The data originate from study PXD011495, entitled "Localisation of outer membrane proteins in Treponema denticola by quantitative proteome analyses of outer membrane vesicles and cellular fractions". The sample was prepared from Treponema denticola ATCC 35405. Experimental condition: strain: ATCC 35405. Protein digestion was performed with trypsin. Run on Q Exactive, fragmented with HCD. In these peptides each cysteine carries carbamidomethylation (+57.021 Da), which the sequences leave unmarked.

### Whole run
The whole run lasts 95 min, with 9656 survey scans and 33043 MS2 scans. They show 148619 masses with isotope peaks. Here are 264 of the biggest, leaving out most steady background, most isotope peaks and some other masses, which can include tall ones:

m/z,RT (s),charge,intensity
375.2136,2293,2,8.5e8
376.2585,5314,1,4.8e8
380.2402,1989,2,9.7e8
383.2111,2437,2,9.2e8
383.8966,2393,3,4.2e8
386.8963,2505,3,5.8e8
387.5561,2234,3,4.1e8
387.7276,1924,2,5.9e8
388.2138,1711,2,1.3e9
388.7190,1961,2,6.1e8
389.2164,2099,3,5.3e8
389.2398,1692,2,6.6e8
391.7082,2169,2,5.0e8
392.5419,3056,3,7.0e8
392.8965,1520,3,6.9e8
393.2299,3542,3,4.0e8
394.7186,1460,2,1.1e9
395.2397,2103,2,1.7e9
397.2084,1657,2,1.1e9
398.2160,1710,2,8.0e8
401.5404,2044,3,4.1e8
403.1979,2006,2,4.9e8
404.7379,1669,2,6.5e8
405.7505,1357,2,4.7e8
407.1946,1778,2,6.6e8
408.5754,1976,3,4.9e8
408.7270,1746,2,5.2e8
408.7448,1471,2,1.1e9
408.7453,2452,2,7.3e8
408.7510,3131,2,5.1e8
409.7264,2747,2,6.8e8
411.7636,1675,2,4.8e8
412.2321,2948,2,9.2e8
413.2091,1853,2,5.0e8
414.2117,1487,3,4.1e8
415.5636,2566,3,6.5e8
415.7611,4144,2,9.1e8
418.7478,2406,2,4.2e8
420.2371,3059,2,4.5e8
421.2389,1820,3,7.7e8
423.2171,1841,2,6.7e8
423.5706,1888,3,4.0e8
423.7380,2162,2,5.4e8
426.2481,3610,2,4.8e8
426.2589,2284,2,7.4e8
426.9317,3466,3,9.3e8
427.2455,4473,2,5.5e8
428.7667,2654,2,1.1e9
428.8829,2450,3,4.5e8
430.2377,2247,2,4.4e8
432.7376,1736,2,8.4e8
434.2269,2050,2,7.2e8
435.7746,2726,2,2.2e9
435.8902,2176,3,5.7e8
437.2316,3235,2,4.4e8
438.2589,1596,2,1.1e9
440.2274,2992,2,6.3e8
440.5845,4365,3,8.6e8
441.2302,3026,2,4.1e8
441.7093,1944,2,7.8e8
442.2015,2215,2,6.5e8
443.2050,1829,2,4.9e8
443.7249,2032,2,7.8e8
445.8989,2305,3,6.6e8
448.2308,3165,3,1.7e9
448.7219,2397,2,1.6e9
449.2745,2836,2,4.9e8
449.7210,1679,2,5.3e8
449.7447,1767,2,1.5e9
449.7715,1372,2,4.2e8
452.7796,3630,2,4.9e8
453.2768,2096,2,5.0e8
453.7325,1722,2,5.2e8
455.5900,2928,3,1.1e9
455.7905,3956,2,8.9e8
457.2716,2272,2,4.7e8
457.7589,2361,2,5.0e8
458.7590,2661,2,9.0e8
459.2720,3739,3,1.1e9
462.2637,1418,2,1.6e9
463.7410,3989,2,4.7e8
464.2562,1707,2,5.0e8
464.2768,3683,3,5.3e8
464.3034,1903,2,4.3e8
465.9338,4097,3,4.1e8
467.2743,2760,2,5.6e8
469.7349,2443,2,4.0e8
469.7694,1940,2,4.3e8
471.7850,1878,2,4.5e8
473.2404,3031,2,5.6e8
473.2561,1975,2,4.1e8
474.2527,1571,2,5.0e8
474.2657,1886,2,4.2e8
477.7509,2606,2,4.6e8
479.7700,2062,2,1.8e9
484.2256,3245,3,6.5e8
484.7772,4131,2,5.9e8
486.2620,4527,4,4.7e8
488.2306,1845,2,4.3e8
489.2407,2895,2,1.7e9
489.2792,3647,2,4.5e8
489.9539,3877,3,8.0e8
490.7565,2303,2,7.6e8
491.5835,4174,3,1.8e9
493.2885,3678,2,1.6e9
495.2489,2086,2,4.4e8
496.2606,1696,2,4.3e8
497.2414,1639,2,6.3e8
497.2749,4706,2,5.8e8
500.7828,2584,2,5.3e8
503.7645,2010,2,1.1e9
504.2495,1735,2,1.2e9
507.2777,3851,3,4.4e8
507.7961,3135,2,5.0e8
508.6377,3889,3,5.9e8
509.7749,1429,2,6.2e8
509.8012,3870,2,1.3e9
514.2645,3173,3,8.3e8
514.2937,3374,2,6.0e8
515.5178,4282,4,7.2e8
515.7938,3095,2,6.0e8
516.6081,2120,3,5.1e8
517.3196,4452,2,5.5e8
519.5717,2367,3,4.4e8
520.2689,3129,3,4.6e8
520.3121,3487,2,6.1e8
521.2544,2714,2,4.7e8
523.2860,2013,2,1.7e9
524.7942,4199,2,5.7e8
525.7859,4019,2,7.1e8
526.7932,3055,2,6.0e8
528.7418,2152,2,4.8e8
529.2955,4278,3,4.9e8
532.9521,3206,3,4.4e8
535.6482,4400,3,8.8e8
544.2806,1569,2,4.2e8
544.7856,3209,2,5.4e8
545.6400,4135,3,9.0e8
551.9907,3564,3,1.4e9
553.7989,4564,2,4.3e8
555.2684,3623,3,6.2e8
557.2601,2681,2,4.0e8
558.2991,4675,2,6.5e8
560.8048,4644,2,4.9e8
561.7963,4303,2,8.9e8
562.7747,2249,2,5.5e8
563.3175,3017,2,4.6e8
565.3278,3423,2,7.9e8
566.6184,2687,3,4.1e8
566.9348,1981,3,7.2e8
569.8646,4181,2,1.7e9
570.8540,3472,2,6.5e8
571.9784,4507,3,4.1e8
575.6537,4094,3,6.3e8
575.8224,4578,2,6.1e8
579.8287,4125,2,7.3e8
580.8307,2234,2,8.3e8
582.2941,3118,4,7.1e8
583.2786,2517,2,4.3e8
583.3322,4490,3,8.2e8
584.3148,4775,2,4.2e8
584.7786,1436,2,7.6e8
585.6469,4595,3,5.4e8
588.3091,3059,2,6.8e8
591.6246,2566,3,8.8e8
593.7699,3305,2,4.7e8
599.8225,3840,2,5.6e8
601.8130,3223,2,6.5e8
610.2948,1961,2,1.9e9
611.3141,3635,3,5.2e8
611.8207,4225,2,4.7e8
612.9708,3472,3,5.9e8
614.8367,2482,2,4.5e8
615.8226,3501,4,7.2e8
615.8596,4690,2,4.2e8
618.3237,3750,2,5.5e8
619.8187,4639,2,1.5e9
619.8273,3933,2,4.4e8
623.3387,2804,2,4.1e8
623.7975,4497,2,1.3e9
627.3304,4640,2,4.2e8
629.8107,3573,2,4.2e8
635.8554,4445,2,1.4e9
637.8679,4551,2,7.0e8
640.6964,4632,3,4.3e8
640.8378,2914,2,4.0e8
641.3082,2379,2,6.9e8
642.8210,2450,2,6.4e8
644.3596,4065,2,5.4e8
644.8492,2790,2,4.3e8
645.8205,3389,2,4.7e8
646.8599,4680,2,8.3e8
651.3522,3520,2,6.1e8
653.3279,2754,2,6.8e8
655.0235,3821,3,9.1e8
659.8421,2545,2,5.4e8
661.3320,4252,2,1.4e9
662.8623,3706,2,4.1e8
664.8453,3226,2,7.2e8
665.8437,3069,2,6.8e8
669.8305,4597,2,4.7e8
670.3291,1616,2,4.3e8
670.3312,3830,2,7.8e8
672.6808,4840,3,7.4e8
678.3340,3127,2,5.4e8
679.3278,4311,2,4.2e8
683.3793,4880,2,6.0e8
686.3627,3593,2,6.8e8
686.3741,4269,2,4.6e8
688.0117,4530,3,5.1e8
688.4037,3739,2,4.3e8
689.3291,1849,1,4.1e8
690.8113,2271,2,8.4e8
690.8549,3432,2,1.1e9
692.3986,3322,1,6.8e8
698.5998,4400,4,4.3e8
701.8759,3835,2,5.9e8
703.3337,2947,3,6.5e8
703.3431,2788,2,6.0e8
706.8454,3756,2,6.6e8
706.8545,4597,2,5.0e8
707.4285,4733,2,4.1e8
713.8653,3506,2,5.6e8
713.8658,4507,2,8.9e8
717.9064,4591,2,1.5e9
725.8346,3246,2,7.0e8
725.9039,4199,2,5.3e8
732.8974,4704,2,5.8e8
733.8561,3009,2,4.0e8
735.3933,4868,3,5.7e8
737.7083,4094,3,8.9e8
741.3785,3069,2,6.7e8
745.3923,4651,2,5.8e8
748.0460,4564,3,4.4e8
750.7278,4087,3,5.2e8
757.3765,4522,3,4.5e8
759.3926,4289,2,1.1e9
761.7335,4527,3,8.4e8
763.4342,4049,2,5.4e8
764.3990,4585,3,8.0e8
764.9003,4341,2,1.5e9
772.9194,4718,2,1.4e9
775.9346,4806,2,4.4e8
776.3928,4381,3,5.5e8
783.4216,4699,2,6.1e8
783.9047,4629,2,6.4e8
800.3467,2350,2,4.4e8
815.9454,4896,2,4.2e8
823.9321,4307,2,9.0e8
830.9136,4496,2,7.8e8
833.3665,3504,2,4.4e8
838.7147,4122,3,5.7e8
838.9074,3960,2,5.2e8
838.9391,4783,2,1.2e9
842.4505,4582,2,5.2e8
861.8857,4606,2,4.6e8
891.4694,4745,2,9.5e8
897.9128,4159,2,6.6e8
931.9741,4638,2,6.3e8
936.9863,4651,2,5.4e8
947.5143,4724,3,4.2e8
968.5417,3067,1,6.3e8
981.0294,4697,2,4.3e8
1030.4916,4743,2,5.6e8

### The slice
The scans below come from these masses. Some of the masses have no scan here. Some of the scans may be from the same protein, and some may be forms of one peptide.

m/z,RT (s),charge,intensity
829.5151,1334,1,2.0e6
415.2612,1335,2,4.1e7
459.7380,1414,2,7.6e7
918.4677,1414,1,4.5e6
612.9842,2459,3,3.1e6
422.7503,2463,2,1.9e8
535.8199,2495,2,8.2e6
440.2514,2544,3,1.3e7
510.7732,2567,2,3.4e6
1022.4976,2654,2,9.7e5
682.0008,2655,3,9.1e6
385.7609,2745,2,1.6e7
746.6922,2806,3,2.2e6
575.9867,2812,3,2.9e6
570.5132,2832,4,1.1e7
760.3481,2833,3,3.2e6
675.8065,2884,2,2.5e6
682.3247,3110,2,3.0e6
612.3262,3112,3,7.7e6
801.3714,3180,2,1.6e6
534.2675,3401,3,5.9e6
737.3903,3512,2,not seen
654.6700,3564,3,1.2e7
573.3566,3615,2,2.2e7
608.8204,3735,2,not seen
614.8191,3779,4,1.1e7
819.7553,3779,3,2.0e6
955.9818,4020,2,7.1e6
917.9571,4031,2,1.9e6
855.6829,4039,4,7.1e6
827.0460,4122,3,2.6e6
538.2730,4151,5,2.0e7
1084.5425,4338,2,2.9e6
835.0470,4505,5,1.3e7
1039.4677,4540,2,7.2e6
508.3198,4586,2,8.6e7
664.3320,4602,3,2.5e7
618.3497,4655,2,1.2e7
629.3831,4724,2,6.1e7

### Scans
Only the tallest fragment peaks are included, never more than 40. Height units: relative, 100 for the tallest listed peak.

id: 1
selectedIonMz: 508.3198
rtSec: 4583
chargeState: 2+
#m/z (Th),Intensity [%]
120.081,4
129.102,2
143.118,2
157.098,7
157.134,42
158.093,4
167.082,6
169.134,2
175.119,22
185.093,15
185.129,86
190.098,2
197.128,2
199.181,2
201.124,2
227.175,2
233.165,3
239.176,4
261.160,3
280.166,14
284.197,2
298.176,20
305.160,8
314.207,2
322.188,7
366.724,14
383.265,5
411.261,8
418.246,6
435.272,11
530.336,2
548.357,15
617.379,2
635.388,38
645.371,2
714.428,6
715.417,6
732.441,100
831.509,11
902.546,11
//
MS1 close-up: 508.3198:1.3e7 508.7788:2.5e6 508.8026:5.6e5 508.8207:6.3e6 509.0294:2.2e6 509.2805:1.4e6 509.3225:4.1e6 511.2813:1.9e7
Likeliest peptide: IAVPSIIFR
Probability: 99%
From: OmpA family protein (TDE_2028, Q73L37)
Matched peaks:
F immonium	120.081
PS-CO internal	157.098
a2	157.134
y1-NH3	158.093
PS-H2O internal	167.082
VP-CO internal	169.134
y1	175.119
PS internal	185.093
b2	185.129
VP internal	197.128
II-CO internal	199.181
SI internal	201.124
II internal	227.175
IF-CO internal	233.165
IF internal	261.160
PSI-H2O internal	280.166
b3	284.197
PSI internal	298.176
y2-NH3	305.160
SII internal	314.207
y2	322.188
y6²⁺	366.724
PSII internal	411.261
y3-NH3	418.246
y3	435.272
y4	548.357
y5-H2O	617.379
y5	635.388
y6-H2O	714.428
y6-NH3	715.417
y6	732.441
y7	831.509
y8	902.546

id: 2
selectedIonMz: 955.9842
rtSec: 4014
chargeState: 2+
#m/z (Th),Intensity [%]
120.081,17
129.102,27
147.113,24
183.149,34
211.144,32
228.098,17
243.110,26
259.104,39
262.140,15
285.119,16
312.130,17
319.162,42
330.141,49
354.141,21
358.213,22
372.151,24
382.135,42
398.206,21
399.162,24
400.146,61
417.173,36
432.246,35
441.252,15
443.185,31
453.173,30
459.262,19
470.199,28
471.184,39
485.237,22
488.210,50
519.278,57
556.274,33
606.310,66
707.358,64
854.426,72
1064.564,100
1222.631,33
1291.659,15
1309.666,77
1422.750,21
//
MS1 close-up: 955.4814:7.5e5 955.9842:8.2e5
Likeliest peptide: ASSGNAISGTPIFTSSLGDK at M+1
Probability: 99%
From: OmpA family protein (TDE_2028, Q73L37)
Matched peaks:
F immonium	120.081
y1-H2O	129.102
y1	147.113
PI-CO internal	183.149
PI internal	211.144
b3-H2O	228.098
GNA internal	243.110
SGN internal	259.104
y2	262.140
b4-H2O	285.119
y3	319.162
SGNA internal	330.141
PIF internal	358.213
b5-H2O	399.162
b5-NH3	400.146
b5	417.173
y4	432.246
TPIF internal	459.262
b6-H2O	470.199
b6-NH3	471.184
b6	488.210
y5	519.278
y6	606.310
y7	707.358
y8	854.426
y10	1064.564
y12	1222.631
y13-H2O	1291.659
y13	1309.666
y14	1422.750

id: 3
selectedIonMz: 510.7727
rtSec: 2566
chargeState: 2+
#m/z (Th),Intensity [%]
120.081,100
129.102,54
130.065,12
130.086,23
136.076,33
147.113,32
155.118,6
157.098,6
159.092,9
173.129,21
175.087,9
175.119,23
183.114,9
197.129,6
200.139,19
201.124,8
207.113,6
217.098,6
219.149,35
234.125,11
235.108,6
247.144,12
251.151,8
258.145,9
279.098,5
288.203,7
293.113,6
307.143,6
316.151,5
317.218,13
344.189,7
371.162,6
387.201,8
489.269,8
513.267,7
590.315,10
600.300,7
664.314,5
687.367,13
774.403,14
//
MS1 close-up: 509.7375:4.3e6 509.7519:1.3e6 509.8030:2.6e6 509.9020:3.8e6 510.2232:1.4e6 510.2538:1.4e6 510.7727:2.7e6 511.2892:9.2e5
Likeliest peptide: VFSPTGN(deam)GIK
Probability: 98%
From: OmpA family protein (TDE_2028, Q73L37)
Matched peaks:
F immonium	120.081
y1-H2O	129.102
y1-NH3	130.086
y1	147.113
FS-CO internal	207.113
FS-H2O internal	217.098
a2	219.149
FS internal	235.108
b2	247.144
y3	317.218
y7²⁺	344.189
y5	489.269
y6	590.315
y7	687.367
y8	774.403

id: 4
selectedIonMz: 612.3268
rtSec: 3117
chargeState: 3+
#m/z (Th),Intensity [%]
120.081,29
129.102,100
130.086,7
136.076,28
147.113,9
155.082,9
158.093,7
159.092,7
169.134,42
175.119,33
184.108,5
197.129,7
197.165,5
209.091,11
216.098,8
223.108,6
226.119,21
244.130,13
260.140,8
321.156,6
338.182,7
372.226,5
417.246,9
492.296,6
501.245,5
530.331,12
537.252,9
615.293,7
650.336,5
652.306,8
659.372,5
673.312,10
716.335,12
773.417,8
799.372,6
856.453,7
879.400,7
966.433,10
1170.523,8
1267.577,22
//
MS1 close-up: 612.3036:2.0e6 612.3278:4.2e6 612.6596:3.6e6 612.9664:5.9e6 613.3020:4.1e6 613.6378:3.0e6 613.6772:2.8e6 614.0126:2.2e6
Likeliest peptide: KITWNGELDKISSSEK
Probability: 60%
From: OmpA family protein (TDE_2028, Q73L37), if the peptide is right
Matched peaks:
y1-H2O	129.102
y1-NH3	130.086
y1	147.113
W immonium	159.092
y5	537.252
y6	650.336

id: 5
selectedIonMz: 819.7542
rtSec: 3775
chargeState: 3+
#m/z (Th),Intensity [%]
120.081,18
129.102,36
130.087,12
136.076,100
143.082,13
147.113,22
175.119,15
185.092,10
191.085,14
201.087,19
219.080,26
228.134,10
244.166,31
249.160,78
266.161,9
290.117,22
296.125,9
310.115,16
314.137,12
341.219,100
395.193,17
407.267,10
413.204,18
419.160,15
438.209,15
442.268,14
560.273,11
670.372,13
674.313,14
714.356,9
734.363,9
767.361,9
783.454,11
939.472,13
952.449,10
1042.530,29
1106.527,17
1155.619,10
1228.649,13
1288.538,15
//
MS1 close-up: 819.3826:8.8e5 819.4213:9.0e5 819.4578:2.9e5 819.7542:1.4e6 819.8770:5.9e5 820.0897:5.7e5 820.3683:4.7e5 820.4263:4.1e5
Likeliest peptide: YIN(deam)GHKPSTQTPSFNLDITPPK at M+1
Probability: 90%
From: OmpA family protein (TDE_2028, Q73L37)
Matched peaks:
F immonium	120.081
y1-H2O	129.102
y1-NH3	130.087
Y immonium	136.076
y1	147.113
PS internal	185.092
NL internal	228.134
y2	244.166
a2	249.160
HK internal	266.161
N(deam)GH internal	310.115
y3	341.219
N(deam)GHK internal	438.209
y4	442.268
y6	670.372
PSFNLD internal	674.313
b6	714.356
y7	783.454
y11	1228.649

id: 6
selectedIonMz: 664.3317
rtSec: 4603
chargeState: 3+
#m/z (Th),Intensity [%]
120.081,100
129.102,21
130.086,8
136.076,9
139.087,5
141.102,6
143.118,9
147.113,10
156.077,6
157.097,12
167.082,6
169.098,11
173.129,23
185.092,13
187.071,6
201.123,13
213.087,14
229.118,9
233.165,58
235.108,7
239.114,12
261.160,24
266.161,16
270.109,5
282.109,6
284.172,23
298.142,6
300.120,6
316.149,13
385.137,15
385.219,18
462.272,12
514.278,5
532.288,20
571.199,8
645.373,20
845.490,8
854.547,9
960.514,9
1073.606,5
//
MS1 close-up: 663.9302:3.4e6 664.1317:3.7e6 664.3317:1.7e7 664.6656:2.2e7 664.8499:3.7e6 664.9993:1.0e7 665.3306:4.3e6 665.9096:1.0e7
Likeliest peptide: LFSPDGDGELDSIIFTHK
Probability: 99%
From: OmpA family protein (TDE_2028, Q73L37)
Matched peaks:
F immonium	120.081
y1-H2O	129.102
y1-NH3	130.086
y1	147.113
SP-CO internal	157.097
SP-H2O internal	167.082
SI-CO internal	173.129
SP internal	185.092
GE internal	187.071
SI internal	201.123
PD internal	213.087
LD internal	229.118
a2	233.165
FS internal	235.108
TH internal	239.114
b2	261.160
y2-H2O	266.161
PDG internal	270.109
SPD-H2O internal	282.109
y2	284.172
LDS-H2O internal	298.142
SPD internal	300.120
LDS internal	316.149
PDGD internal	385.137
y3	385.219
y4-H2O	514.278
y4	532.288
PDGDGE internal	571.199
y5	645.373
y7	845.490
y8	960.514
y9	1073.606

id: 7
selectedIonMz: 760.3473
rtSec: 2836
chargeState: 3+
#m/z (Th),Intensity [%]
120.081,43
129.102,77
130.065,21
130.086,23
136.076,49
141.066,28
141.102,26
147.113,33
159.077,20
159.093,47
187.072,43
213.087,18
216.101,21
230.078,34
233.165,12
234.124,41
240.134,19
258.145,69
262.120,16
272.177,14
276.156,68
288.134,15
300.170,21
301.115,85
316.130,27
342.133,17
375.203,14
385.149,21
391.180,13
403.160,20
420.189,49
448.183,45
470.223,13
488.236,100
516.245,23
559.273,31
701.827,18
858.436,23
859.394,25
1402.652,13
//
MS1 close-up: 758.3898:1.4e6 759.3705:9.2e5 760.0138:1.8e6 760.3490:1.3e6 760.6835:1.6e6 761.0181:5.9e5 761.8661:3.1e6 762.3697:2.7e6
Likeliest peptide: ADNFIWEADDDKGNKAPDEK at M+1
Probability: 99%
From: OmpA family protein (TDE_2028, Q73L37)
Matched peaks:
F immonium	120.081
y1-H2O	129.102
y1-NH3	130.086
y1	147.113
a2	159.077
W immonium	159.093
b2	187.072
PD internal	213.087
DN internal	230.078
NF-CO internal	234.124
y2-H2O	258.145
NF internal	262.120
IW-CO internal	272.177
y2	276.156
WE-CO internal	288.134
IW internal	300.170
b3	301.115
WE internal	316.130
PDE internal	342.133
NFI internal	375.203
y3	391.180
a4	420.189
b4	448.183
y4-H2O	470.223
y4	488.236
y5	559.273
y13²⁺	701.827
y8	858.436
y15²⁺	859.394
y13	1402.652

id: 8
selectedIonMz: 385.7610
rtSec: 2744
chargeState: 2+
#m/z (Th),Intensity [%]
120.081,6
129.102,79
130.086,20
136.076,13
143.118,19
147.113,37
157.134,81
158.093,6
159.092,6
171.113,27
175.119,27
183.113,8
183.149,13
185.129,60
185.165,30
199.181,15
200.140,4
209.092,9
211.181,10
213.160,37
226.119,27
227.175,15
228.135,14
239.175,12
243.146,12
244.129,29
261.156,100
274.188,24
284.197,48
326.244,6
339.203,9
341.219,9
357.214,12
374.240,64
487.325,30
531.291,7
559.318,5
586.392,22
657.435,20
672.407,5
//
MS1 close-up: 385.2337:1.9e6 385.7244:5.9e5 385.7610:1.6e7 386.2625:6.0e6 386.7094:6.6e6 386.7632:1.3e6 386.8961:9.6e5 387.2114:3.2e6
Likeliest peptide: IAVILNK
Probability: 99%
From: OmpA family protein (TDE_2028, Q73L37)
Matched peaks:
y1-H2O	129.102
y1-NH3	130.086
AV-CO internal	143.118
y1	147.113
a2	157.134
AV internal	171.113
b2	185.129
VI-CO internal	185.165
IL-CO internal	199.181
LN-CO internal	200.140
VI internal	213.160
IL internal	227.175
LN internal	228.135
y2-H2O	243.146
y2-NH3	244.129
y2	261.156
b3	284.197
VIL internal	326.244
ILN internal	341.219
y3-NH3	357.214
y3	374.240
y4	487.325
y5	586.392
y6	657.435

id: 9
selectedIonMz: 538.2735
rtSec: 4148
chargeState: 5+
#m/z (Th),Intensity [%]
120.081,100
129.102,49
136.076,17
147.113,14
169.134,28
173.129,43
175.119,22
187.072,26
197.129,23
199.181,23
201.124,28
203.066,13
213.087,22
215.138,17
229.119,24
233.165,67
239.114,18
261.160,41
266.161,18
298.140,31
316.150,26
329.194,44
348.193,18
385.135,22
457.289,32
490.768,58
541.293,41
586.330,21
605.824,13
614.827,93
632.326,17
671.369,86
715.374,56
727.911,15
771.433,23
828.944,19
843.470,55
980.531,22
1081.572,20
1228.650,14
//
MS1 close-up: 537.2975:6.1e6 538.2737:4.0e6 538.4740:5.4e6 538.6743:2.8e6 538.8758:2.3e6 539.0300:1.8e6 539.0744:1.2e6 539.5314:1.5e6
Against scan 6, this peptide measures about 696.36 Da heavier. The peaks in common include that scan's b2. Shifted by that mass: scan 6's y1 to 843.470 (y7 here), y2 to 980.531 (y8 here), y3 to 1081.572 (y9 here), y4 to 1228.650 (y10 here).
Likeliest peptide: LFSPDGDGELDSIIFTHKEEKPGR
Probability: 99%
From: OmpA family protein (TDE_2028, Q73L37)
Matched peaks:
F immonium	120.081
SI-CO internal	173.129
y1	175.119
GE internal	187.072
SI internal	201.124
DS internal	203.066
PD internal	213.087
LD internal	229.119
a2	233.165
TH internal	239.114
b2	261.160
HK internal	266.161
LDS-H2O internal	298.140
LDS internal	316.150
y3	329.194
b3	348.193
PDGD internal	385.135
y4	457.289
y8²⁺	490.768
y9²⁺	541.293
y5	586.330
y10-H2O²⁺	605.824
y10²⁺	614.827
y11²⁺	671.369
y6	715.374
y12²⁺	727.911
y13²⁺	771.433
y14²⁺	828.944
y7	843.470
y8	980.531
y9	1081.572
y10	1228.650

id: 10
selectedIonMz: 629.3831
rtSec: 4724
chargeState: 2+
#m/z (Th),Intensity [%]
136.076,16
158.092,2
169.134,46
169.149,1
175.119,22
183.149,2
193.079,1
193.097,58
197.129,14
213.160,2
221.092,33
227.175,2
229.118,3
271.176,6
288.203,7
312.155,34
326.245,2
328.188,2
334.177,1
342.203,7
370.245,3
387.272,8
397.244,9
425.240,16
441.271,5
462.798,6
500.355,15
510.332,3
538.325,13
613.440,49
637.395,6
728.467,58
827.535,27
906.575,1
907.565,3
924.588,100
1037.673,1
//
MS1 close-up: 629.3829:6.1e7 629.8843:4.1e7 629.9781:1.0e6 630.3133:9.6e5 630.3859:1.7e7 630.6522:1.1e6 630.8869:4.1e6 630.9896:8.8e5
Likeliest peptide: GYIPVDILVIR
Probability: 99%
From: OmpA family protein (TDE_2028, Q73L37)
Matched peaks:
Y immonium	136.076
y1-NH3	158.092
PV-CO internal	169.134
y1	175.119
a2	193.097
PV internal	197.129
LV internal	213.160
b2	221.092
IL internal	227.175
DI internal	229.118
y2-NH3	271.176
y2	288.203
PVD internal	312.155
ILV internal	326.245
VDI internal	328.188
b3	334.177
DIL internal	342.203
y3-NH3	370.245
y3	387.272
IPVD internal	425.240
VDIL internal	441.271
y8²⁺	462.798
y4	500.355
y9-H2O²⁺	510.332
PVDIL internal	538.325
y5	613.440
PVDILV internal	637.395
y6	728.467
y7	827.535
y8-H2O	906.575
y8-NH3	907.565
y8	924.588
y9	1037.673

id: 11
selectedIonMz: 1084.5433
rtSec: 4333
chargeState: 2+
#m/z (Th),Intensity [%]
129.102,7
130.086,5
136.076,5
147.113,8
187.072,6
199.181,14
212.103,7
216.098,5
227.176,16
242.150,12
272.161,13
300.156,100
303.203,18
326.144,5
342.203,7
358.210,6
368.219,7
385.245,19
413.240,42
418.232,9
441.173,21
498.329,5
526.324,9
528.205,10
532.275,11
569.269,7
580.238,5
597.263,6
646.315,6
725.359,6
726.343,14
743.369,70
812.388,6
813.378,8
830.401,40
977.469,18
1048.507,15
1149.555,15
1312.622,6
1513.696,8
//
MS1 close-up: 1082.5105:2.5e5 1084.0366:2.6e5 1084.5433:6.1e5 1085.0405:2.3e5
Likeliest peptide: ADIILQSNYTAFSPNNDGVK at M+1
Probability: 99%
From: OmpA family protein (TDE_2028, Q73L37)
Matched peaks:
y1-H2O	129.102
y1-NH3	130.086
Y immonium	136.076
y1	147.113
b2	187.072
II-CO internal	199.181
PN internal	212.103
QS internal	216.098
II internal	227.176
LQ internal	242.150
a3	272.161
b3	300.156
y3	303.203
PNN internal	326.144
DII internal	342.203
a4	385.245
b4	413.240
y4	418.232
PNND internal	441.173
a5	498.329
b5	526.324
y5	532.275
PNNDGV internal	597.263
y6	646.315
y7-H2O	725.359
y7-NH3	726.343
y7	743.369
y8-H2O	812.388
y8-NH3	813.378
y8	830.401
y9	977.469
y10	1048.507
y11	1149.555
y12	1312.622
y14	1513.696

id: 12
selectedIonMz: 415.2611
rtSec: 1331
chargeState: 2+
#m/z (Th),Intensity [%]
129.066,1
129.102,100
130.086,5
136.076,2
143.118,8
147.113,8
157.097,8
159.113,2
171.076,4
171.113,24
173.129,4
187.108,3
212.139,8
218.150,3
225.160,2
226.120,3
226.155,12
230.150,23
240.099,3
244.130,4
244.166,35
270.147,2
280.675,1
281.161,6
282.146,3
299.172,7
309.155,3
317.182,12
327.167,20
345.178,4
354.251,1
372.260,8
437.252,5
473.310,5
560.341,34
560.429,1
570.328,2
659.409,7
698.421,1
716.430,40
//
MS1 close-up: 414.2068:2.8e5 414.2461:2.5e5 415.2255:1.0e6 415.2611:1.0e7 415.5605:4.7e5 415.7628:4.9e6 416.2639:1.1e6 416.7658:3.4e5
Likeliest peptide: IGVSTKPK
Probability: 99%
From: OmpA family protein (TDE_2028, Q73L37)
Matched peaks:
y1-H2O	129.102
y1-NH3	130.086
a2	143.118
y1	147.113
GV internal	157.097
VS-CO internal	159.113
b2	171.113
VS internal	187.108
TK-H2O internal	212.139
GVS-H2O internal	226.120
y2-H2O	226.155
TK internal	230.150
GVS internal	244.130
y2	244.166
y5²⁺	280.675
STK-H2O internal	299.172
STK internal	317.182
GVST internal	345.178
y3-H2O	354.251
y3	372.260
y4	473.310
y5	560.341
y6	659.409
y7-H2O	698.421
y7	716.430

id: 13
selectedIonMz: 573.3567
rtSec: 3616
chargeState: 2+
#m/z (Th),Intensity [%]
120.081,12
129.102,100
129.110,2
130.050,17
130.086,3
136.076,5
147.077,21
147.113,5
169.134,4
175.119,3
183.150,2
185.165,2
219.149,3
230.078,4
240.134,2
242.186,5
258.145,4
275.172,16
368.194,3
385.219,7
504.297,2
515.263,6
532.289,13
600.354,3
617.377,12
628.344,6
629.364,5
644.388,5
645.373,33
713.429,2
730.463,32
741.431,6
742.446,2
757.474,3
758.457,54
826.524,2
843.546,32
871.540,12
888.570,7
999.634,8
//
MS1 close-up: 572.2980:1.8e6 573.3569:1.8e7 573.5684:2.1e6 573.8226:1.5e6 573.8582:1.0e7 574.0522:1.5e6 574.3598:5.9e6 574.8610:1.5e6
Likeliest peptide: RVEFILIKQ
Probability: 99%
From: OmpA family protein (TDE_2028, Q73L37)
Matched peaks:
F immonium	120.081
y1-NH3	130.050
y1	147.077
IK internal	242.186
y2-NH3	258.145
y2	275.172
b3-NH3	368.194
b3	385.219
a4	504.297
b4-NH3	515.263
b4	532.289
a5	617.377
b5-NH3	628.344
b5	645.373
a6	730.463
b6-NH3	741.431
b6	758.457
a7	843.546
b7	871.540
b8	999.634

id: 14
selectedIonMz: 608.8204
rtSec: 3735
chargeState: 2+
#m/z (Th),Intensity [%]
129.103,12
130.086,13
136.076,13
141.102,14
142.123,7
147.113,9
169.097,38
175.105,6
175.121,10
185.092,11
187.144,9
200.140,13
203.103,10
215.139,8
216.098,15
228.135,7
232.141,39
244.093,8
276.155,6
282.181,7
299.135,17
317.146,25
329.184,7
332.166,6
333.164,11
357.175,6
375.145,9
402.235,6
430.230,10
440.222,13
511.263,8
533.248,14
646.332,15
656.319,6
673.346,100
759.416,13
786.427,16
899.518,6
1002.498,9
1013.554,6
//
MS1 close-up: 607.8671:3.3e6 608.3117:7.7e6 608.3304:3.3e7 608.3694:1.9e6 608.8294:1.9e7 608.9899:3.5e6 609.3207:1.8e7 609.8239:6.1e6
Likeliest peptide: ITNELIWDGR
Probability: 99%
From: OmpA family protein (TDE_2028, Q73L37)
Matched peaks:
y1	175.121
a2	187.144
b2	215.139
y2	232.141
b3	329.184
NEL internal	357.175
y4	533.248
y5	646.332
y6	759.416
y8	1002.498
Probable second peptide in the scan: TTNLLPAICGR, 2+, precursor 608.33. Ions: b2 203.103, b3 317.146, b4 430.230, y6 673.346, y7 786.427, y8 899.518, y9 1013.554

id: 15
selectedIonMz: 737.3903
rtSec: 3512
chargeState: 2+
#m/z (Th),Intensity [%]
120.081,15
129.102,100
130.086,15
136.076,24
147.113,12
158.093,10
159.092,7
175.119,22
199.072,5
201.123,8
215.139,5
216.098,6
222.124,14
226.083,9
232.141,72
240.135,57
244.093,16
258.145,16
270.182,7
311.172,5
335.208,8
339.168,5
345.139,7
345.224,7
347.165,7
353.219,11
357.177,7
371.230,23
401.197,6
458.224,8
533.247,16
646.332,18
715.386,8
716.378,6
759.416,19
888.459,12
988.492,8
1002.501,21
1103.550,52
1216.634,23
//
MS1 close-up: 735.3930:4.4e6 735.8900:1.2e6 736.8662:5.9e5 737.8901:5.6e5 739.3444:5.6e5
Against scan 14, the neutral mass is about 257.14 Da heavier. Shared peaks include scan 14's y1, y2, y4, y5, y6 and y8.
Likeliest peptide: EKITNELIWDGR
Probability: 99%
From: OmpA family protein (TDE_2028, Q73L37)
Matched peaks:
y1-NH3	158.093
W immonium	159.092
y1	175.119
IT internal	215.139
TN internal	216.098
y2	232.141
b2-H2O	240.135
b2	258.145
TNE internal	345.139
y3	347.165
b3-H2O	353.219
b3	371.230
ITNE internal	458.224
y4	533.247
y5	646.332
y6	759.416
y7	888.459
y8	1002.501
y9	1103.550
y10	1216.634
Probable second peptide in the scan: ENLQSWAANNGLR, 2+, precursor 736.87. Ions: b2 244.093, y3 345.224, b3 357.177, y7 715.386, y9 988.492

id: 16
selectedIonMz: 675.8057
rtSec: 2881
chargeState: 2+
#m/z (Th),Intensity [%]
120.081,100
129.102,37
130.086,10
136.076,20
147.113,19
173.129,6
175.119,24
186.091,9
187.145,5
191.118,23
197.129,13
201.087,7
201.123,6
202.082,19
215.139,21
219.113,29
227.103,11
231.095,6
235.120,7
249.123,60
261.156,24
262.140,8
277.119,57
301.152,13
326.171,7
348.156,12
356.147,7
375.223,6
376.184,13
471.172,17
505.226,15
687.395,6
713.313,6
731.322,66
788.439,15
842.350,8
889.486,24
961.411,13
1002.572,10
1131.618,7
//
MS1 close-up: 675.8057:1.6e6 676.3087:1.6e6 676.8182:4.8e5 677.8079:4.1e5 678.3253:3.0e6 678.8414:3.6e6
Likeliest peptide: FEITEPEEN(deam)GGK
Probability: 95%
From: OmpA family protein (TDE_2028, Q73L37)
Matched peaks:
F immonium	120.081
y1-H2O	129.102
y1-NH3	130.086
y1	147.113
IT-CO internal	187.145
IT-H2O internal	197.129
IT internal	215.139
EP internal	227.103
a2	249.123
y3	261.156
b2	277.119
EPE internal	356.147
y4	376.184
PEEN(deam) internal	471.172
y5	505.226
y7-H2O	713.313
y7	731.322
y8-H2O	842.350
y9	961.411

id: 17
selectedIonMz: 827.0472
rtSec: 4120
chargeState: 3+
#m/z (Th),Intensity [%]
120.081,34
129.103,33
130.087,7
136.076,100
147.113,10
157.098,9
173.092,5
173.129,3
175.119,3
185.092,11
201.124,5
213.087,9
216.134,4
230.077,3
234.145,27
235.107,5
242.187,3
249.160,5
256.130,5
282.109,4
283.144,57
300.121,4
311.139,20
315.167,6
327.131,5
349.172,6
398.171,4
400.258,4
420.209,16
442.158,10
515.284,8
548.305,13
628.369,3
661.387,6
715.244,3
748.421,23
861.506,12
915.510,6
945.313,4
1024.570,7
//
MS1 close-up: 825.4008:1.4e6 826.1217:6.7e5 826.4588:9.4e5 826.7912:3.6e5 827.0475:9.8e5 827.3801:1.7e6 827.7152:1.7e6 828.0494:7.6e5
Likeliest peptide: YFSPDNDGTDDDLYISLKADSK
Probability: 99%
From: OmpA family protein (TDE_2028, Q73L37)
Matched peaks:
F immonium	120.081
y1-H2O	129.103
y1-NH3	130.087
Y immonium	136.076
y1	147.113
SP-CO internal	157.098
IS-CO internal	173.129
SP internal	185.092
IS internal	201.124
PD internal	213.087
y2-H2O	216.134
DN internal	230.077
y2	234.145
FS internal	235.107
LK internal	242.187
SPD-H2O internal	282.109
a2	283.144
SPD internal	300.121
b2	311.139
KAD internal	315.167
PDN internal	327.131
y3	349.172
b3	398.171
SLKA internal	400.258
y4	420.209
PDND internal	442.158
y5	548.305
y6	661.387
y7	748.421
y8	861.506
y9	1024.570

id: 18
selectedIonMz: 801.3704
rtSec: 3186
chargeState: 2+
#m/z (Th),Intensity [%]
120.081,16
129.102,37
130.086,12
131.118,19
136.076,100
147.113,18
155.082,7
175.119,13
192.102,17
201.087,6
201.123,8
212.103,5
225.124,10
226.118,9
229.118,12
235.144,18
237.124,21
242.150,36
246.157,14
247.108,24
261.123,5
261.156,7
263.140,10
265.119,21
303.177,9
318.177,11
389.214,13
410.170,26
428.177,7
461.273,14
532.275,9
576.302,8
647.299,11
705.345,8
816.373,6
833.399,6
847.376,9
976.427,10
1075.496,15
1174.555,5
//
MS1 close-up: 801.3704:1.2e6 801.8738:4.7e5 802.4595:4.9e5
Likeliest peptide: YTYVVEAEDE(me)AGNK
Probability: 90%
From: OmpA family protein (TDE_2028, Q73L37)
Matched peaks:
y1-H2O	129.102
y1-NH3	130.086
Y immonium	136.076
y1	147.113
EA internal	201.087
VE-CO internal	201.123
VE internal	229.118
YV-CO internal	235.144
a2	237.124
b2-H2O	247.108
y2	261.156
YV internal	263.140
b2	265.119
y3	318.177
y4	389.214
b3-H2O	410.170
b3	428.177
y5	532.275
y6	647.299
y8	847.376
y9	976.427
y10	1075.496
y11	1174.555

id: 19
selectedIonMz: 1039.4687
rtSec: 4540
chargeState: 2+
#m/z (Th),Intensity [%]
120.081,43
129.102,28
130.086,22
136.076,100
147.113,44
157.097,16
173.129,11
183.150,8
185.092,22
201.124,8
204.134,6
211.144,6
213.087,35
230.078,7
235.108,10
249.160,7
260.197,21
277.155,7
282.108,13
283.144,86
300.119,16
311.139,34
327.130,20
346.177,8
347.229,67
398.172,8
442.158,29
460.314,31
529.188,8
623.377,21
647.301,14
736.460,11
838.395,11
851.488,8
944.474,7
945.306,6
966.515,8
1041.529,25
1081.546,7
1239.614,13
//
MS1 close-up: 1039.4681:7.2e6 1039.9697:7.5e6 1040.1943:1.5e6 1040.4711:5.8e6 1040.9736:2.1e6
Against scan 17, the neutral mass is about 401.20 Da lighter. Recurring here: that scan's b2, b3 and y1. Moved by the same mass: that scan's y6 to 260.197 (y2 here), y7 to 347.229 (y3 here), y8 to 460.314 (y4 here), y9 to 623.377 (y5 here).
Likeliest peptide: YFSPDNDGTDDDLYISLK
Probability: 99%
From: OmpA family protein (TDE_2028, Q73L37)
Matched peaks:
F immonium	120.081
y1-H2O	129.102
y1-NH3	130.086
Y immonium	136.076
y1	147.113
SP-CO internal	157.097
IS-CO internal	173.129
SP internal	185.092
IS internal	201.124
PD internal	213.087
DN internal	230.078
FS internal	235.108
LY-CO internal	249.160
y2	260.197
LY internal	277.155
SPD-H2O internal	282.108
a2	283.144
SPD internal	300.119
b2	311.139
PDN internal	327.130
y3	347.229
b3	398.172
PDND internal	442.158
y4	460.314
y5	623.377
y6	736.460
y7	851.488
y8	966.515
y9	1081.546
y11	1239.614

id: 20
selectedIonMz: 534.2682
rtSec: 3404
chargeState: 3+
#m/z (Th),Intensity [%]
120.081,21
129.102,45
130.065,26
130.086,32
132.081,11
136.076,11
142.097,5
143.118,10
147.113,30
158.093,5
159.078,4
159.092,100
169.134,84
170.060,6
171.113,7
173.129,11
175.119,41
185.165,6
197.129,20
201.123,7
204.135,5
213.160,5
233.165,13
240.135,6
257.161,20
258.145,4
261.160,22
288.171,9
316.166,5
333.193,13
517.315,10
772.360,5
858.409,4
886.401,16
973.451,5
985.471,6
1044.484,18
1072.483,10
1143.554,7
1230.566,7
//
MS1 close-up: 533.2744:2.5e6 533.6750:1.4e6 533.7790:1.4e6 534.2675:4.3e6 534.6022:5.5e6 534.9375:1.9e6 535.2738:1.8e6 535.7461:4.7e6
Likeliest peptide: PVASLNDRDNWWK
Probability: 75%
From: OmpA family protein (TDE_2028, Q73L37), if the peptide is right
Matched peaks:
y1-H2O	129.102
y1-NH3	130.086
VA-CO internal	143.118
y1	147.113
W immonium	159.092
a2	169.134
VA internal	171.113
SL-CO internal	173.129
b2	197.129
SL internal	201.123
VAS-H2O internal	240.135
VAS internal	258.145
y2-NH3	316.166
y2	333.193

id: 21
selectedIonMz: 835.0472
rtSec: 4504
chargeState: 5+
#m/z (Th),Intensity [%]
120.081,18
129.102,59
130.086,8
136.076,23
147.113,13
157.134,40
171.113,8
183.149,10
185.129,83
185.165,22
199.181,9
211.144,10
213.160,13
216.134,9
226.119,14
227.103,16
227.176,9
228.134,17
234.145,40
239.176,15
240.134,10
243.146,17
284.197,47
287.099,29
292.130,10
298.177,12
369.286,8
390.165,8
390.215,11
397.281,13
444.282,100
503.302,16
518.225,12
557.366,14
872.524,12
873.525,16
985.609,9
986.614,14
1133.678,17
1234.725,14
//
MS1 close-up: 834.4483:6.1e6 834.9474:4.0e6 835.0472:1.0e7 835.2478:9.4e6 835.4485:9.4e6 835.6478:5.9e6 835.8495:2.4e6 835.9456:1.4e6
Likeliest peptide: IAVILNKFPEYQVQVEGHANTTTGTEKEETTALLPLSK at M+1
Probability: 55%
From: OmpA family protein (TDE_2028, Q73L37), if the peptide is right
Matched peaks:
F immonium	120.081
y1-H2O	129.102
y1-NH3	130.086
Y immonium	136.076
y1	147.113
a2	157.134
AV internal	171.113
LP-CO internal	183.149
b2	185.129
VI-CO internal	185.165
IL-CO internal	199.181
LP internal	211.144
VI internal	213.160
y2-H2O	216.134
PE internal	227.103
IL internal	227.176
LN internal	228.134
y2	234.145
NK internal	243.146
b3	284.197
YQ internal	292.130
PLS internal	298.177
a4	369.286
PEY internal	390.165
NKF internal	390.215
b4	397.281
y4	444.282
LNKF internal	503.302
PEYQ internal	518.225
y5	557.366

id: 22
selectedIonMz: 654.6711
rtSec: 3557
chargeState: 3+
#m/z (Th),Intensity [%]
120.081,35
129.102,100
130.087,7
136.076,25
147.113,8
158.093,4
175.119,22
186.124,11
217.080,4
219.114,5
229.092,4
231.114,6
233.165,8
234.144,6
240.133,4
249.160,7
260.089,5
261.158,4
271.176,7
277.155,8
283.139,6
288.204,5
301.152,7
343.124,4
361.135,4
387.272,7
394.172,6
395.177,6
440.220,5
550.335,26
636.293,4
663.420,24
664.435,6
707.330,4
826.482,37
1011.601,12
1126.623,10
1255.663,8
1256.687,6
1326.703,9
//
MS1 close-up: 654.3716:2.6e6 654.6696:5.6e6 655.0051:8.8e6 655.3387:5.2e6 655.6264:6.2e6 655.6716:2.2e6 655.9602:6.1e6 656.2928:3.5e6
Likeliest peptide: KTDGSFAEDGKYIYVLR
Probability: 99%
From: OmpA family protein (TDE_2028, Q73L37)
Matched peaks:
F immonium	120.081
Y immonium	136.076
y1-NH3	158.093
y1	175.119
GK internal	186.124
TD internal	217.080
FA internal	219.114
YI-CO internal	249.160
DGS internal	260.089
y2-NH3	271.176
YI internal	277.155
y2	288.204
DGK internal	301.152
TDGS internal	361.135
y3	387.272
YIY internal	440.220
y4	550.335
b6	636.293
y5	663.420
b7	707.330
y6	826.482
y8	1011.601
y9	1126.623
y10	1255.663
y11	1326.703

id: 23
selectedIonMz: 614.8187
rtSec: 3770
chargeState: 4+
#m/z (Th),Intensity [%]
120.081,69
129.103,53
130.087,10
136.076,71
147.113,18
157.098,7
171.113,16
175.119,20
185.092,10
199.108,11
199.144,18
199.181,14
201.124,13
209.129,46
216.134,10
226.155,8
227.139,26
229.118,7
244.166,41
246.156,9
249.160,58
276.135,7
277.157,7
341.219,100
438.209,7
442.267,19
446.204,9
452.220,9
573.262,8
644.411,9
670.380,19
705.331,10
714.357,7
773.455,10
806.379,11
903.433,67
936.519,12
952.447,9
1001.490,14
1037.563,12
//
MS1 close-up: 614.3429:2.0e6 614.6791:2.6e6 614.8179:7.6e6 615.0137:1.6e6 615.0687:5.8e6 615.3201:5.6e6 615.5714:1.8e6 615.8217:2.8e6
Likeliest peptide: YIN(deam)GHKPSTQTPSFNLDITPPK
Probability: 75%
From: OmpA family protein (TDE_2028, Q73L37), if the peptide is right
Matched peaks:
F immonium	120.081
y1-H2O	129.103
y1-NH3	130.087
Y immonium	136.076
y1	147.113
PS-CO internal	157.098
y3²⁺	171.113
PS internal	185.092
TP internal	199.108
IN(deam)-CO internal	201.124
y2-H2O	226.155
y2-NH3	227.139
IN(deam) internal	229.118
y2	244.166
a2	249.160
b2	277.157
y3	341.219
N(deam)GHK internal	438.209
y4	442.267
PSFN internal	446.204
y6	670.380
b6	714.357

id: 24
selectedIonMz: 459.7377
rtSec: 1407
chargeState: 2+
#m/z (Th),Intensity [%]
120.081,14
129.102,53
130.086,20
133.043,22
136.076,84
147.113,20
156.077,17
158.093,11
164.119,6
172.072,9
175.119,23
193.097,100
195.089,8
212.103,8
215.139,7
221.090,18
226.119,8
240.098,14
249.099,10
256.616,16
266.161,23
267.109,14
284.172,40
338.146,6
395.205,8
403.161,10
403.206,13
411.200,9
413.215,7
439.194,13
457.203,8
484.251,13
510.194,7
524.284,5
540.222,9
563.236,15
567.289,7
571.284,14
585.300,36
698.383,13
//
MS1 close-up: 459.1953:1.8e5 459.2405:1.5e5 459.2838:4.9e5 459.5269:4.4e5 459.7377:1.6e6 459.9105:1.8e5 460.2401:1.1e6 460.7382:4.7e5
Likeliest peptide: GYITAEHK
Probability: 98%
From: OmpA family protein (TDE_2028, Q73L37)
Matched peaks:
y1-H2O	129.102
y1-NH3	130.086
Y immonium	136.076
y1	147.113
a2	193.097
IT internal	215.139
b2	221.090
EH-H2O internal	249.099
y2-H2O	266.161
EH internal	267.109
y2	284.172
AEH internal	338.146
y3-H2O	395.205
y3	413.215
TAEH internal	439.194
y4	484.251
y5-H2O	567.289
y5	585.300
y6	698.383

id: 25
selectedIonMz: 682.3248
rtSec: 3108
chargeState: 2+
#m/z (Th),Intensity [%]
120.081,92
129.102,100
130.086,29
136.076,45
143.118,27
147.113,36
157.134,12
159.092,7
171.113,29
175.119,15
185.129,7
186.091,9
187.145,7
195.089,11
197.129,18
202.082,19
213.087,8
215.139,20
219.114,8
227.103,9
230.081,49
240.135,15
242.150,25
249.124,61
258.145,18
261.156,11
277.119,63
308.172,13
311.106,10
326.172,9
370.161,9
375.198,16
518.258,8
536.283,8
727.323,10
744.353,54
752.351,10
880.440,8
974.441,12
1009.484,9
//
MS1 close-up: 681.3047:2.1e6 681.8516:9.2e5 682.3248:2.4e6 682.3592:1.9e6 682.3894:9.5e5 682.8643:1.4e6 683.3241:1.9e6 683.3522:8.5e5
Against scan 16, this peptide measures about 13.04 Da heavier. Recurring here: scan 16's b2, y1 and y3. Shifted by that mass: scan 16's y5 to 518.258, y7 to 744.353, y9 to 974.441.
Likeliest peptide: FEITEPEE(me)NGGK
Probability: 85%
Lower-ranked matches: FEITEPE(me)ENGGK, probability 5%
These differ only in where the modification sits.
From: OmpA family protein (TDE_2028, Q73L37)
Matched peaks for the first candidate:
F immonium	120.081
y1-H2O	129.102
y1-NH3	130.086
y1	147.113
IT-CO internal	187.145
IT-H2O internal	197.129
IT internal	215.139
EP internal	227.103
a2	249.124
y3	261.156
b2	277.119
PEE(me) internal	370.161
y4	375.198
y5	518.258
y7-NH3	727.323
y7	744.353
y9	974.441

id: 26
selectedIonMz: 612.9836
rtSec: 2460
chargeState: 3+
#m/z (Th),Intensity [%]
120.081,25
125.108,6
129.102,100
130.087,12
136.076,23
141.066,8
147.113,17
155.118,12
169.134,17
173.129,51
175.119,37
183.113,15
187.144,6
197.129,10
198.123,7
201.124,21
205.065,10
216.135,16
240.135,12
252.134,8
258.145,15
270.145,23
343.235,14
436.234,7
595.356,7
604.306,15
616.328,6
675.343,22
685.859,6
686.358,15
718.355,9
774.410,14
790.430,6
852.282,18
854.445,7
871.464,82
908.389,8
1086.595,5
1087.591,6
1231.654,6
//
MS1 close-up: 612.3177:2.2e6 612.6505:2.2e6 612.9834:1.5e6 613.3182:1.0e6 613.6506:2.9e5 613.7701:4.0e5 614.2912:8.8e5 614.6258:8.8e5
Likeliest peptide: LSSIGM(ox)GSSKPVASLNDR at M+2
Probability: 90%
From: OmpA family protein (TDE_2028, Q73L37)
Matched peaks:
PV-CO internal	169.134
a2	173.129
y1	175.119
b2-H2O	183.113
PV internal	197.129
SK-H2O internal	198.123
b2	201.124
GM(ox) internal	205.065
SK internal	216.135
SIG-H2O internal	240.135
SIG internal	258.145
b3-H2O	270.145
y8²⁺	436.234
y5	604.306
b13²⁺	616.328
y6	675.343
y7	774.410
y8-NH3	854.445
y8	871.464
y10	1086.595
y10 13C	1087.591

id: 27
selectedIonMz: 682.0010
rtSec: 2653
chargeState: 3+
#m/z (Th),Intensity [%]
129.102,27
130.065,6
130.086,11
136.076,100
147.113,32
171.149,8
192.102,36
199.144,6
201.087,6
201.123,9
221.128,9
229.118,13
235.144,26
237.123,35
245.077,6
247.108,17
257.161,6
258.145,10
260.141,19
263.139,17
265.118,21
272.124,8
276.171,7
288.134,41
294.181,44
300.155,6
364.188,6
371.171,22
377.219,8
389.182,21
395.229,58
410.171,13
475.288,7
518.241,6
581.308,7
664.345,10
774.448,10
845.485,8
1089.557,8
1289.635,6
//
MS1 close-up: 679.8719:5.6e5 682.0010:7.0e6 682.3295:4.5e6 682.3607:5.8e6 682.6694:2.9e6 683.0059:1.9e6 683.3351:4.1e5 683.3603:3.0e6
Compared with scan 18, this peptide measures about 442.25 Da heavier. The peaks in common include that scan's b2 and y1. Moved by the same mass: that scan's y6 to 1089.557 (y10 here), y8 to 1289.635 (y12 here).
Likeliest peptide: YTYVVEAEDEAGNKTVQK
Probability: 90%
From: OmpA family protein (TDE_2028, Q73L37)
Matched peaks:
y1-H2O	129.102
y1-NH3	130.086
Y immonium	136.076
y1	147.113
a2	237.123
b2-H2O	247.108
y2-H2O	257.161
y2-NH3	258.145
b2	265.118
VEA internal	300.155
TYV internal	364.188
b3-H2O	410.171
y4	475.288
y7	774.448
y8	845.485
y10	1089.557
y12	1289.635

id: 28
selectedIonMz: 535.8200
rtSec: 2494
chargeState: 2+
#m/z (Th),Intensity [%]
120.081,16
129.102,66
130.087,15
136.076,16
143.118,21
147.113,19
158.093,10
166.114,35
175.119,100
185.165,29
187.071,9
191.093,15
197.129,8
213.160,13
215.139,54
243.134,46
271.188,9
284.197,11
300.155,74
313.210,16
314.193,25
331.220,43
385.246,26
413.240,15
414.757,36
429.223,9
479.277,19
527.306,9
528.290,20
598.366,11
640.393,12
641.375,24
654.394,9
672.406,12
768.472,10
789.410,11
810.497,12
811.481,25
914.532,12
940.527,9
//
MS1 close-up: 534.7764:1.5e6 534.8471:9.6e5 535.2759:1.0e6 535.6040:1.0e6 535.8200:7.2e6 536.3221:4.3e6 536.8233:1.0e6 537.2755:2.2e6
Likeliest peptide: LEGIIVDRR
Probability: 98%
From: OmpA family protein (TDE_2028, Q73L37)
Matched peaks:
y1-NH3	158.093
y1	175.119
IV-CO internal	185.165
EG internal	187.071
IV internal	213.160
a2	215.139
b2	243.134
GII internal	284.197
b3	300.155
y2-H2O	313.210
y2-NH3	314.193
y2	331.220
a4	385.246
b4	413.240
y7²⁺	414.757
y3-NH3	429.223
y8²⁺	479.277
p-NH3²⁺	527.306
y4-NH3	528.290
y5-H2O	640.393
y5-NH3	641.375
y7-H2O	810.497
y7-NH3	811.481
y8-NH3	940.527

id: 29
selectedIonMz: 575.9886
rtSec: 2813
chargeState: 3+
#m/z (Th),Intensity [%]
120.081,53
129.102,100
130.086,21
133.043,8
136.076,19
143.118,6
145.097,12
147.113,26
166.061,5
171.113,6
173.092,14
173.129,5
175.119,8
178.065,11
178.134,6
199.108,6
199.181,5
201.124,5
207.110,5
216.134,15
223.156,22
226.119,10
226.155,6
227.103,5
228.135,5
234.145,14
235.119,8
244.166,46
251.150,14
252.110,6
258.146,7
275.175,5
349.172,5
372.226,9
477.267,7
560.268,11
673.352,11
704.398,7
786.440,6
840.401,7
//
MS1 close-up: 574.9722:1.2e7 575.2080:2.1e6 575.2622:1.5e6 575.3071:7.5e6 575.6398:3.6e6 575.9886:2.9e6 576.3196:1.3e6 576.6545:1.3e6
Likeliest peptide: SKTAVSSFTLNIKDSK
Probability: 90%
From: OmpA family protein (TDE_2028, Q73L37)
Matched peaks:
F immonium	120.081
y1-H2O	129.102
y1-NH3	130.086
y1	147.113
b2-NH3	199.108
b2	216.134
y2	234.145
AVS internal	258.146
y3	349.172
y4	477.267
y6	704.398

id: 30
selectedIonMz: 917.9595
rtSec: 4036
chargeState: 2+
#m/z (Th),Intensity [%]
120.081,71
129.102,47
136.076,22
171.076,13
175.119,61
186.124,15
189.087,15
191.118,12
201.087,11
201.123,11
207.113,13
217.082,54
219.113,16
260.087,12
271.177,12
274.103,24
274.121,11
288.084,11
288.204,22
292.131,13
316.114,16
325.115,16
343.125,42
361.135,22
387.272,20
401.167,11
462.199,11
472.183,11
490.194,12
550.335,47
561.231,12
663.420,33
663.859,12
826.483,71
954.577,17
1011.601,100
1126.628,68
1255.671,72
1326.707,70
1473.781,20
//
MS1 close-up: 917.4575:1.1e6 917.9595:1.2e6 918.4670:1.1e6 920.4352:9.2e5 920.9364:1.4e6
Likeliest peptide: TDGSFAEDGKYIYVLR at M+1
Probability: 99%
From: OmpA family protein (TDE_2028, Q73L37)
Matched peaks:
F immonium	120.081
Y immonium	136.076
y1	175.119
GK internal	186.124
a2	189.087
FA-CO internal	191.118
AE internal	201.087
b2	217.082
FA internal	219.113
DGS internal	260.087
y2-NH3	271.177
b3	274.103
GSF-H2O internal	274.121
y2	288.204
GSF internal	292.131
AED internal	316.114
b4-H2O	343.125
b4	361.135
y3	387.272
b5-H2O	490.194
y4	550.335
b6-H2O	561.231
y5	663.420
y11²⁺	663.859
y6	826.483
y7	954.577
y8	1011.601
y9	1126.628
y10	1255.671
y11	1326.707
y12	1473.781

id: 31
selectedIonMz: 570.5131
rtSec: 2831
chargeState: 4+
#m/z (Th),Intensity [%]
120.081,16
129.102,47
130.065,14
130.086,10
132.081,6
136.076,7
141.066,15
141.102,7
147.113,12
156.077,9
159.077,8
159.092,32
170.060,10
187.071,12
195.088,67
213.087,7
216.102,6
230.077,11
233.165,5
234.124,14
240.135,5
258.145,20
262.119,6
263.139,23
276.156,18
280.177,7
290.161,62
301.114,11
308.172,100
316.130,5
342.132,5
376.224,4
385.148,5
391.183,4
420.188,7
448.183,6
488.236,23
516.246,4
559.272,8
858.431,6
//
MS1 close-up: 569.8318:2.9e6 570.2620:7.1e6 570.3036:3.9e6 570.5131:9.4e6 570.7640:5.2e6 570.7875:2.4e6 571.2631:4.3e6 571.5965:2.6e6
Likeliest peptide: ADNFIWEADDDKGNKAPDEK at M+1
Probability: 90%
From: OmpA family protein (TDE_2028, Q73L37)
Matched peaks:
F immonium	120.081
y1-H2O	129.102
y1-NH3	130.086
y1	147.113
a2	159.077
W immonium	159.092
b2	187.071
y2-H2O	258.145
y2	276.156
b3	301.114
PDE internal	342.132
y3	391.183
a4	420.188
b4	448.183
y4	488.236
y5	559.272
y8	858.431

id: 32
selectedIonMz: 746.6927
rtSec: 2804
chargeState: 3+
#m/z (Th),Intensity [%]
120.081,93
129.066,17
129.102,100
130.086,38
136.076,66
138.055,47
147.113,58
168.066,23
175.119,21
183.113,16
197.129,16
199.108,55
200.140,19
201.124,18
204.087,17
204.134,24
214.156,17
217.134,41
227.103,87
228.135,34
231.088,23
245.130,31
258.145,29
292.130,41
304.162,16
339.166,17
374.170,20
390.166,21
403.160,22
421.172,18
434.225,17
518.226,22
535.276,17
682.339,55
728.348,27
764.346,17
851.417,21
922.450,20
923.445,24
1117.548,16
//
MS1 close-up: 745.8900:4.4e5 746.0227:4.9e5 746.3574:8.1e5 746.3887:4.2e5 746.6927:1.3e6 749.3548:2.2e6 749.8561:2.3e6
Likeliest peptide: FPEYQVQVEGHANTTTGTEK at M+2
Probability: 90%
From: OmpA family protein (TDE_2028, Q73L37)
Matched peaks:
F immonium	120.081
y1-H2O	129.102
y1-NH3	130.086
Y immonium	136.076
y1	147.113
a2	217.134
b2	245.130
y2-H2O	258.145
b3	374.170
PEY internal	390.166
EYQ-H2O internal	403.160
EYQ internal	421.172
y4	434.225
PEYQ internal	518.226
y5	535.276
y14-NH3²⁺	728.348
y8	851.417
y9	922.450
y17-NH3²⁺	923.445

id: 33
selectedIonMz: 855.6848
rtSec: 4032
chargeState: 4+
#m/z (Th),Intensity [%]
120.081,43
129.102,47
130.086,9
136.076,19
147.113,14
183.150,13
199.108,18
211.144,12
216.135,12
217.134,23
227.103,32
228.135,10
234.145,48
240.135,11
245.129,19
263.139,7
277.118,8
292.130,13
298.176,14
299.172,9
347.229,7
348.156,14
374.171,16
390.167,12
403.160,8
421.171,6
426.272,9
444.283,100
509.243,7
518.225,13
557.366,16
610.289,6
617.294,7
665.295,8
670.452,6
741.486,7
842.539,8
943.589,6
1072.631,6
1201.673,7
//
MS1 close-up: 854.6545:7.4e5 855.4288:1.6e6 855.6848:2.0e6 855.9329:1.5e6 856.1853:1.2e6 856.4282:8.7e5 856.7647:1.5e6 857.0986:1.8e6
Likeliest peptide: FPEYQVQVEGHANTTTGTEKEETTALLPLSK at M+1
Probability: 90%
From: OmpA family protein (TDE_2028, Q73L37)
Matched peaks:
F immonium	120.081
y1-H2O	129.102
y1-NH3	130.086
Y immonium	136.076
y1	147.113
LP-CO internal	183.150
PE-CO internal	199.108
LP internal	211.144
y2-H2O	216.135
a2	217.134
PE internal	227.103
QV internal	228.135
y2	234.145
b2	245.129
YQ internal	292.130
PLS internal	298.176
y3	347.229
b3	374.171
PEY internal	390.167
EYQ-H2O internal	403.160
EYQ internal	421.171
y4-H2O	426.272
y4	444.283
PEYQ internal	518.225
y5	557.366
PEYQV internal	617.294
b5	665.295
y6	670.452
y7	741.486
y8	842.539
y9	943.589
y10	1072.631
y11	1201.673

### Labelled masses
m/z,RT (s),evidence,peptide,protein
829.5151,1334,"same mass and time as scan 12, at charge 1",IGVSTKPK,OmpA family protein (Q73L37)
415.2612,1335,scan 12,IGVSTKPK,OmpA family protein (Q73L37)
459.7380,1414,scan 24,GYITAEHK,OmpA family protein (Q73L37)
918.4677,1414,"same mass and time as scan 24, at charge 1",GYITAEHK,OmpA family protein (Q73L37)
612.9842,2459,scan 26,LSSIGM(ox)GSSKPVASLNDR at M+2,OmpA family protein (Q73L37)
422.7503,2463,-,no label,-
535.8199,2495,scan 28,LEGIIVDRR,OmpA family protein (Q73L37)
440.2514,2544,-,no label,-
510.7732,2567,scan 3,VFSPTGN(deam)GIK,OmpA family protein (Q73L37)
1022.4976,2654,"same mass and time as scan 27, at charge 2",YTYVVEAEDEAGNKTVQK,OmpA family protein (Q73L37)
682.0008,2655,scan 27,YTYVVEAEDEAGNKTVQK,OmpA family protein (Q73L37)
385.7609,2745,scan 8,IAVILNK,OmpA family protein (Q73L37)
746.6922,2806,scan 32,FPEYQVQVEGHANTTTGTEK at M+2,OmpA family protein (Q73L37)
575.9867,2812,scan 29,SKTAVSSFTLNIKDSK,OmpA family protein (Q73L37)
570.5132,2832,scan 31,ADNFIWEADDDKGNKAPDEK at M+1,OmpA family protein (Q73L37)
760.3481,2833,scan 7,ADNFIWEADDDKGNKAPDEK at M+1,OmpA family protein (Q73L37)
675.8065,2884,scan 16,FEITEPEEN(deam)GGK,OmpA family protein (Q73L37)
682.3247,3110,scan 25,FEITEPEE(me)NGGK (site uncertain),OmpA family protein (Q73L37)
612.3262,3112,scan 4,KITWNGELDKISSSEK (uncertain),"OmpA family protein (Q73L37), if the peptide is right"
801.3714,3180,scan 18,YTYVVEAEDE(me)AGNK,OmpA family protein (Q73L37)
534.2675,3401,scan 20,PVASLNDRDNWWK (uncertain),"OmpA family protein (Q73L37), if the peptide is right"
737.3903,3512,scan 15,EKITNELIWDGR,OmpA family protein (Q73L37)
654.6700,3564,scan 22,KTDGSFAEDGKYIYVLR,OmpA family protein (Q73L37)
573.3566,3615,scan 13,RVEFILIKQ,OmpA family protein (Q73L37)
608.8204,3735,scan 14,ITNELIWDGR,OmpA family protein (Q73L37)
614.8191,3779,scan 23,YIN(deam)GHKPSTQTPSFNLDITPPK (uncertain),"OmpA family protein (Q73L37), if the peptide is right"
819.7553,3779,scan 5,YIN(deam)GHKPSTQTPSFNLDITPPK at M+1,OmpA family protein (Q73L37)
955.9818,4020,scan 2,ASSGNAISGTPIFTSSLGDK at M+1,OmpA family protein (Q73L37)
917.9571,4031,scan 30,TDGSFAEDGKYIYVLR at M+1,OmpA family protein (Q73L37)
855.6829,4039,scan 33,FPEYQVQVEGHANTTTGTEKEETTALLPLSK at M+1,OmpA family protein (Q73L37)
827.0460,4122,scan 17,YFSPDNDGTDDDLYISLKADSK,OmpA family protein (Q73L37)
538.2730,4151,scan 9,LFSPDGDGELDSIIFTHKEEKPGR,OmpA family protein (Q73L37)
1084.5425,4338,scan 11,ADIILQSNYTAFSPNNDGVK at M+1,OmpA family protein (Q73L37)
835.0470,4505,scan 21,IAVILNKFPEYQVQVEGHANTTTGTEKEETTALLPLSK at M+1 (uncertain),"OmpA family protein (Q73L37), if the peptide is right"
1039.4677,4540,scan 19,YFSPDNDGTDDDLYISLK,OmpA family protein (Q73L37)
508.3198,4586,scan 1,IAVPSIIFR,OmpA family protein (Q73L37)
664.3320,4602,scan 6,LFSPDGDGELDSIIFTHK,OmpA family protein (Q73L37)
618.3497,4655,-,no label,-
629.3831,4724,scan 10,GYIPVDILVIR,OmpA family protein (Q73L37)

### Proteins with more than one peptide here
- Scans 1, 2, 3, 5, 6, 7, 8, 9, 10, 11, 12, 13, 14, 15, 16, 17, 18, 19, 22, 24, 25, 26, 27, 28, 29, 30, 31, 32 and 33: 27 peptides of OmpA family protein (TDE_2028, Q73L37). These scans cover residues 640-661, 670-693, 701-720, 731-747, 770-789, 800-815, 941-987, 991-1008, 1100-1129, 1137-1148, 1157-1168, 1199-1209, 1216-1224, 1248-1285, 1305-1322 and 1330-1338 of its 1338 residues. Scans 4, 20, 21 and 23 may belong here too.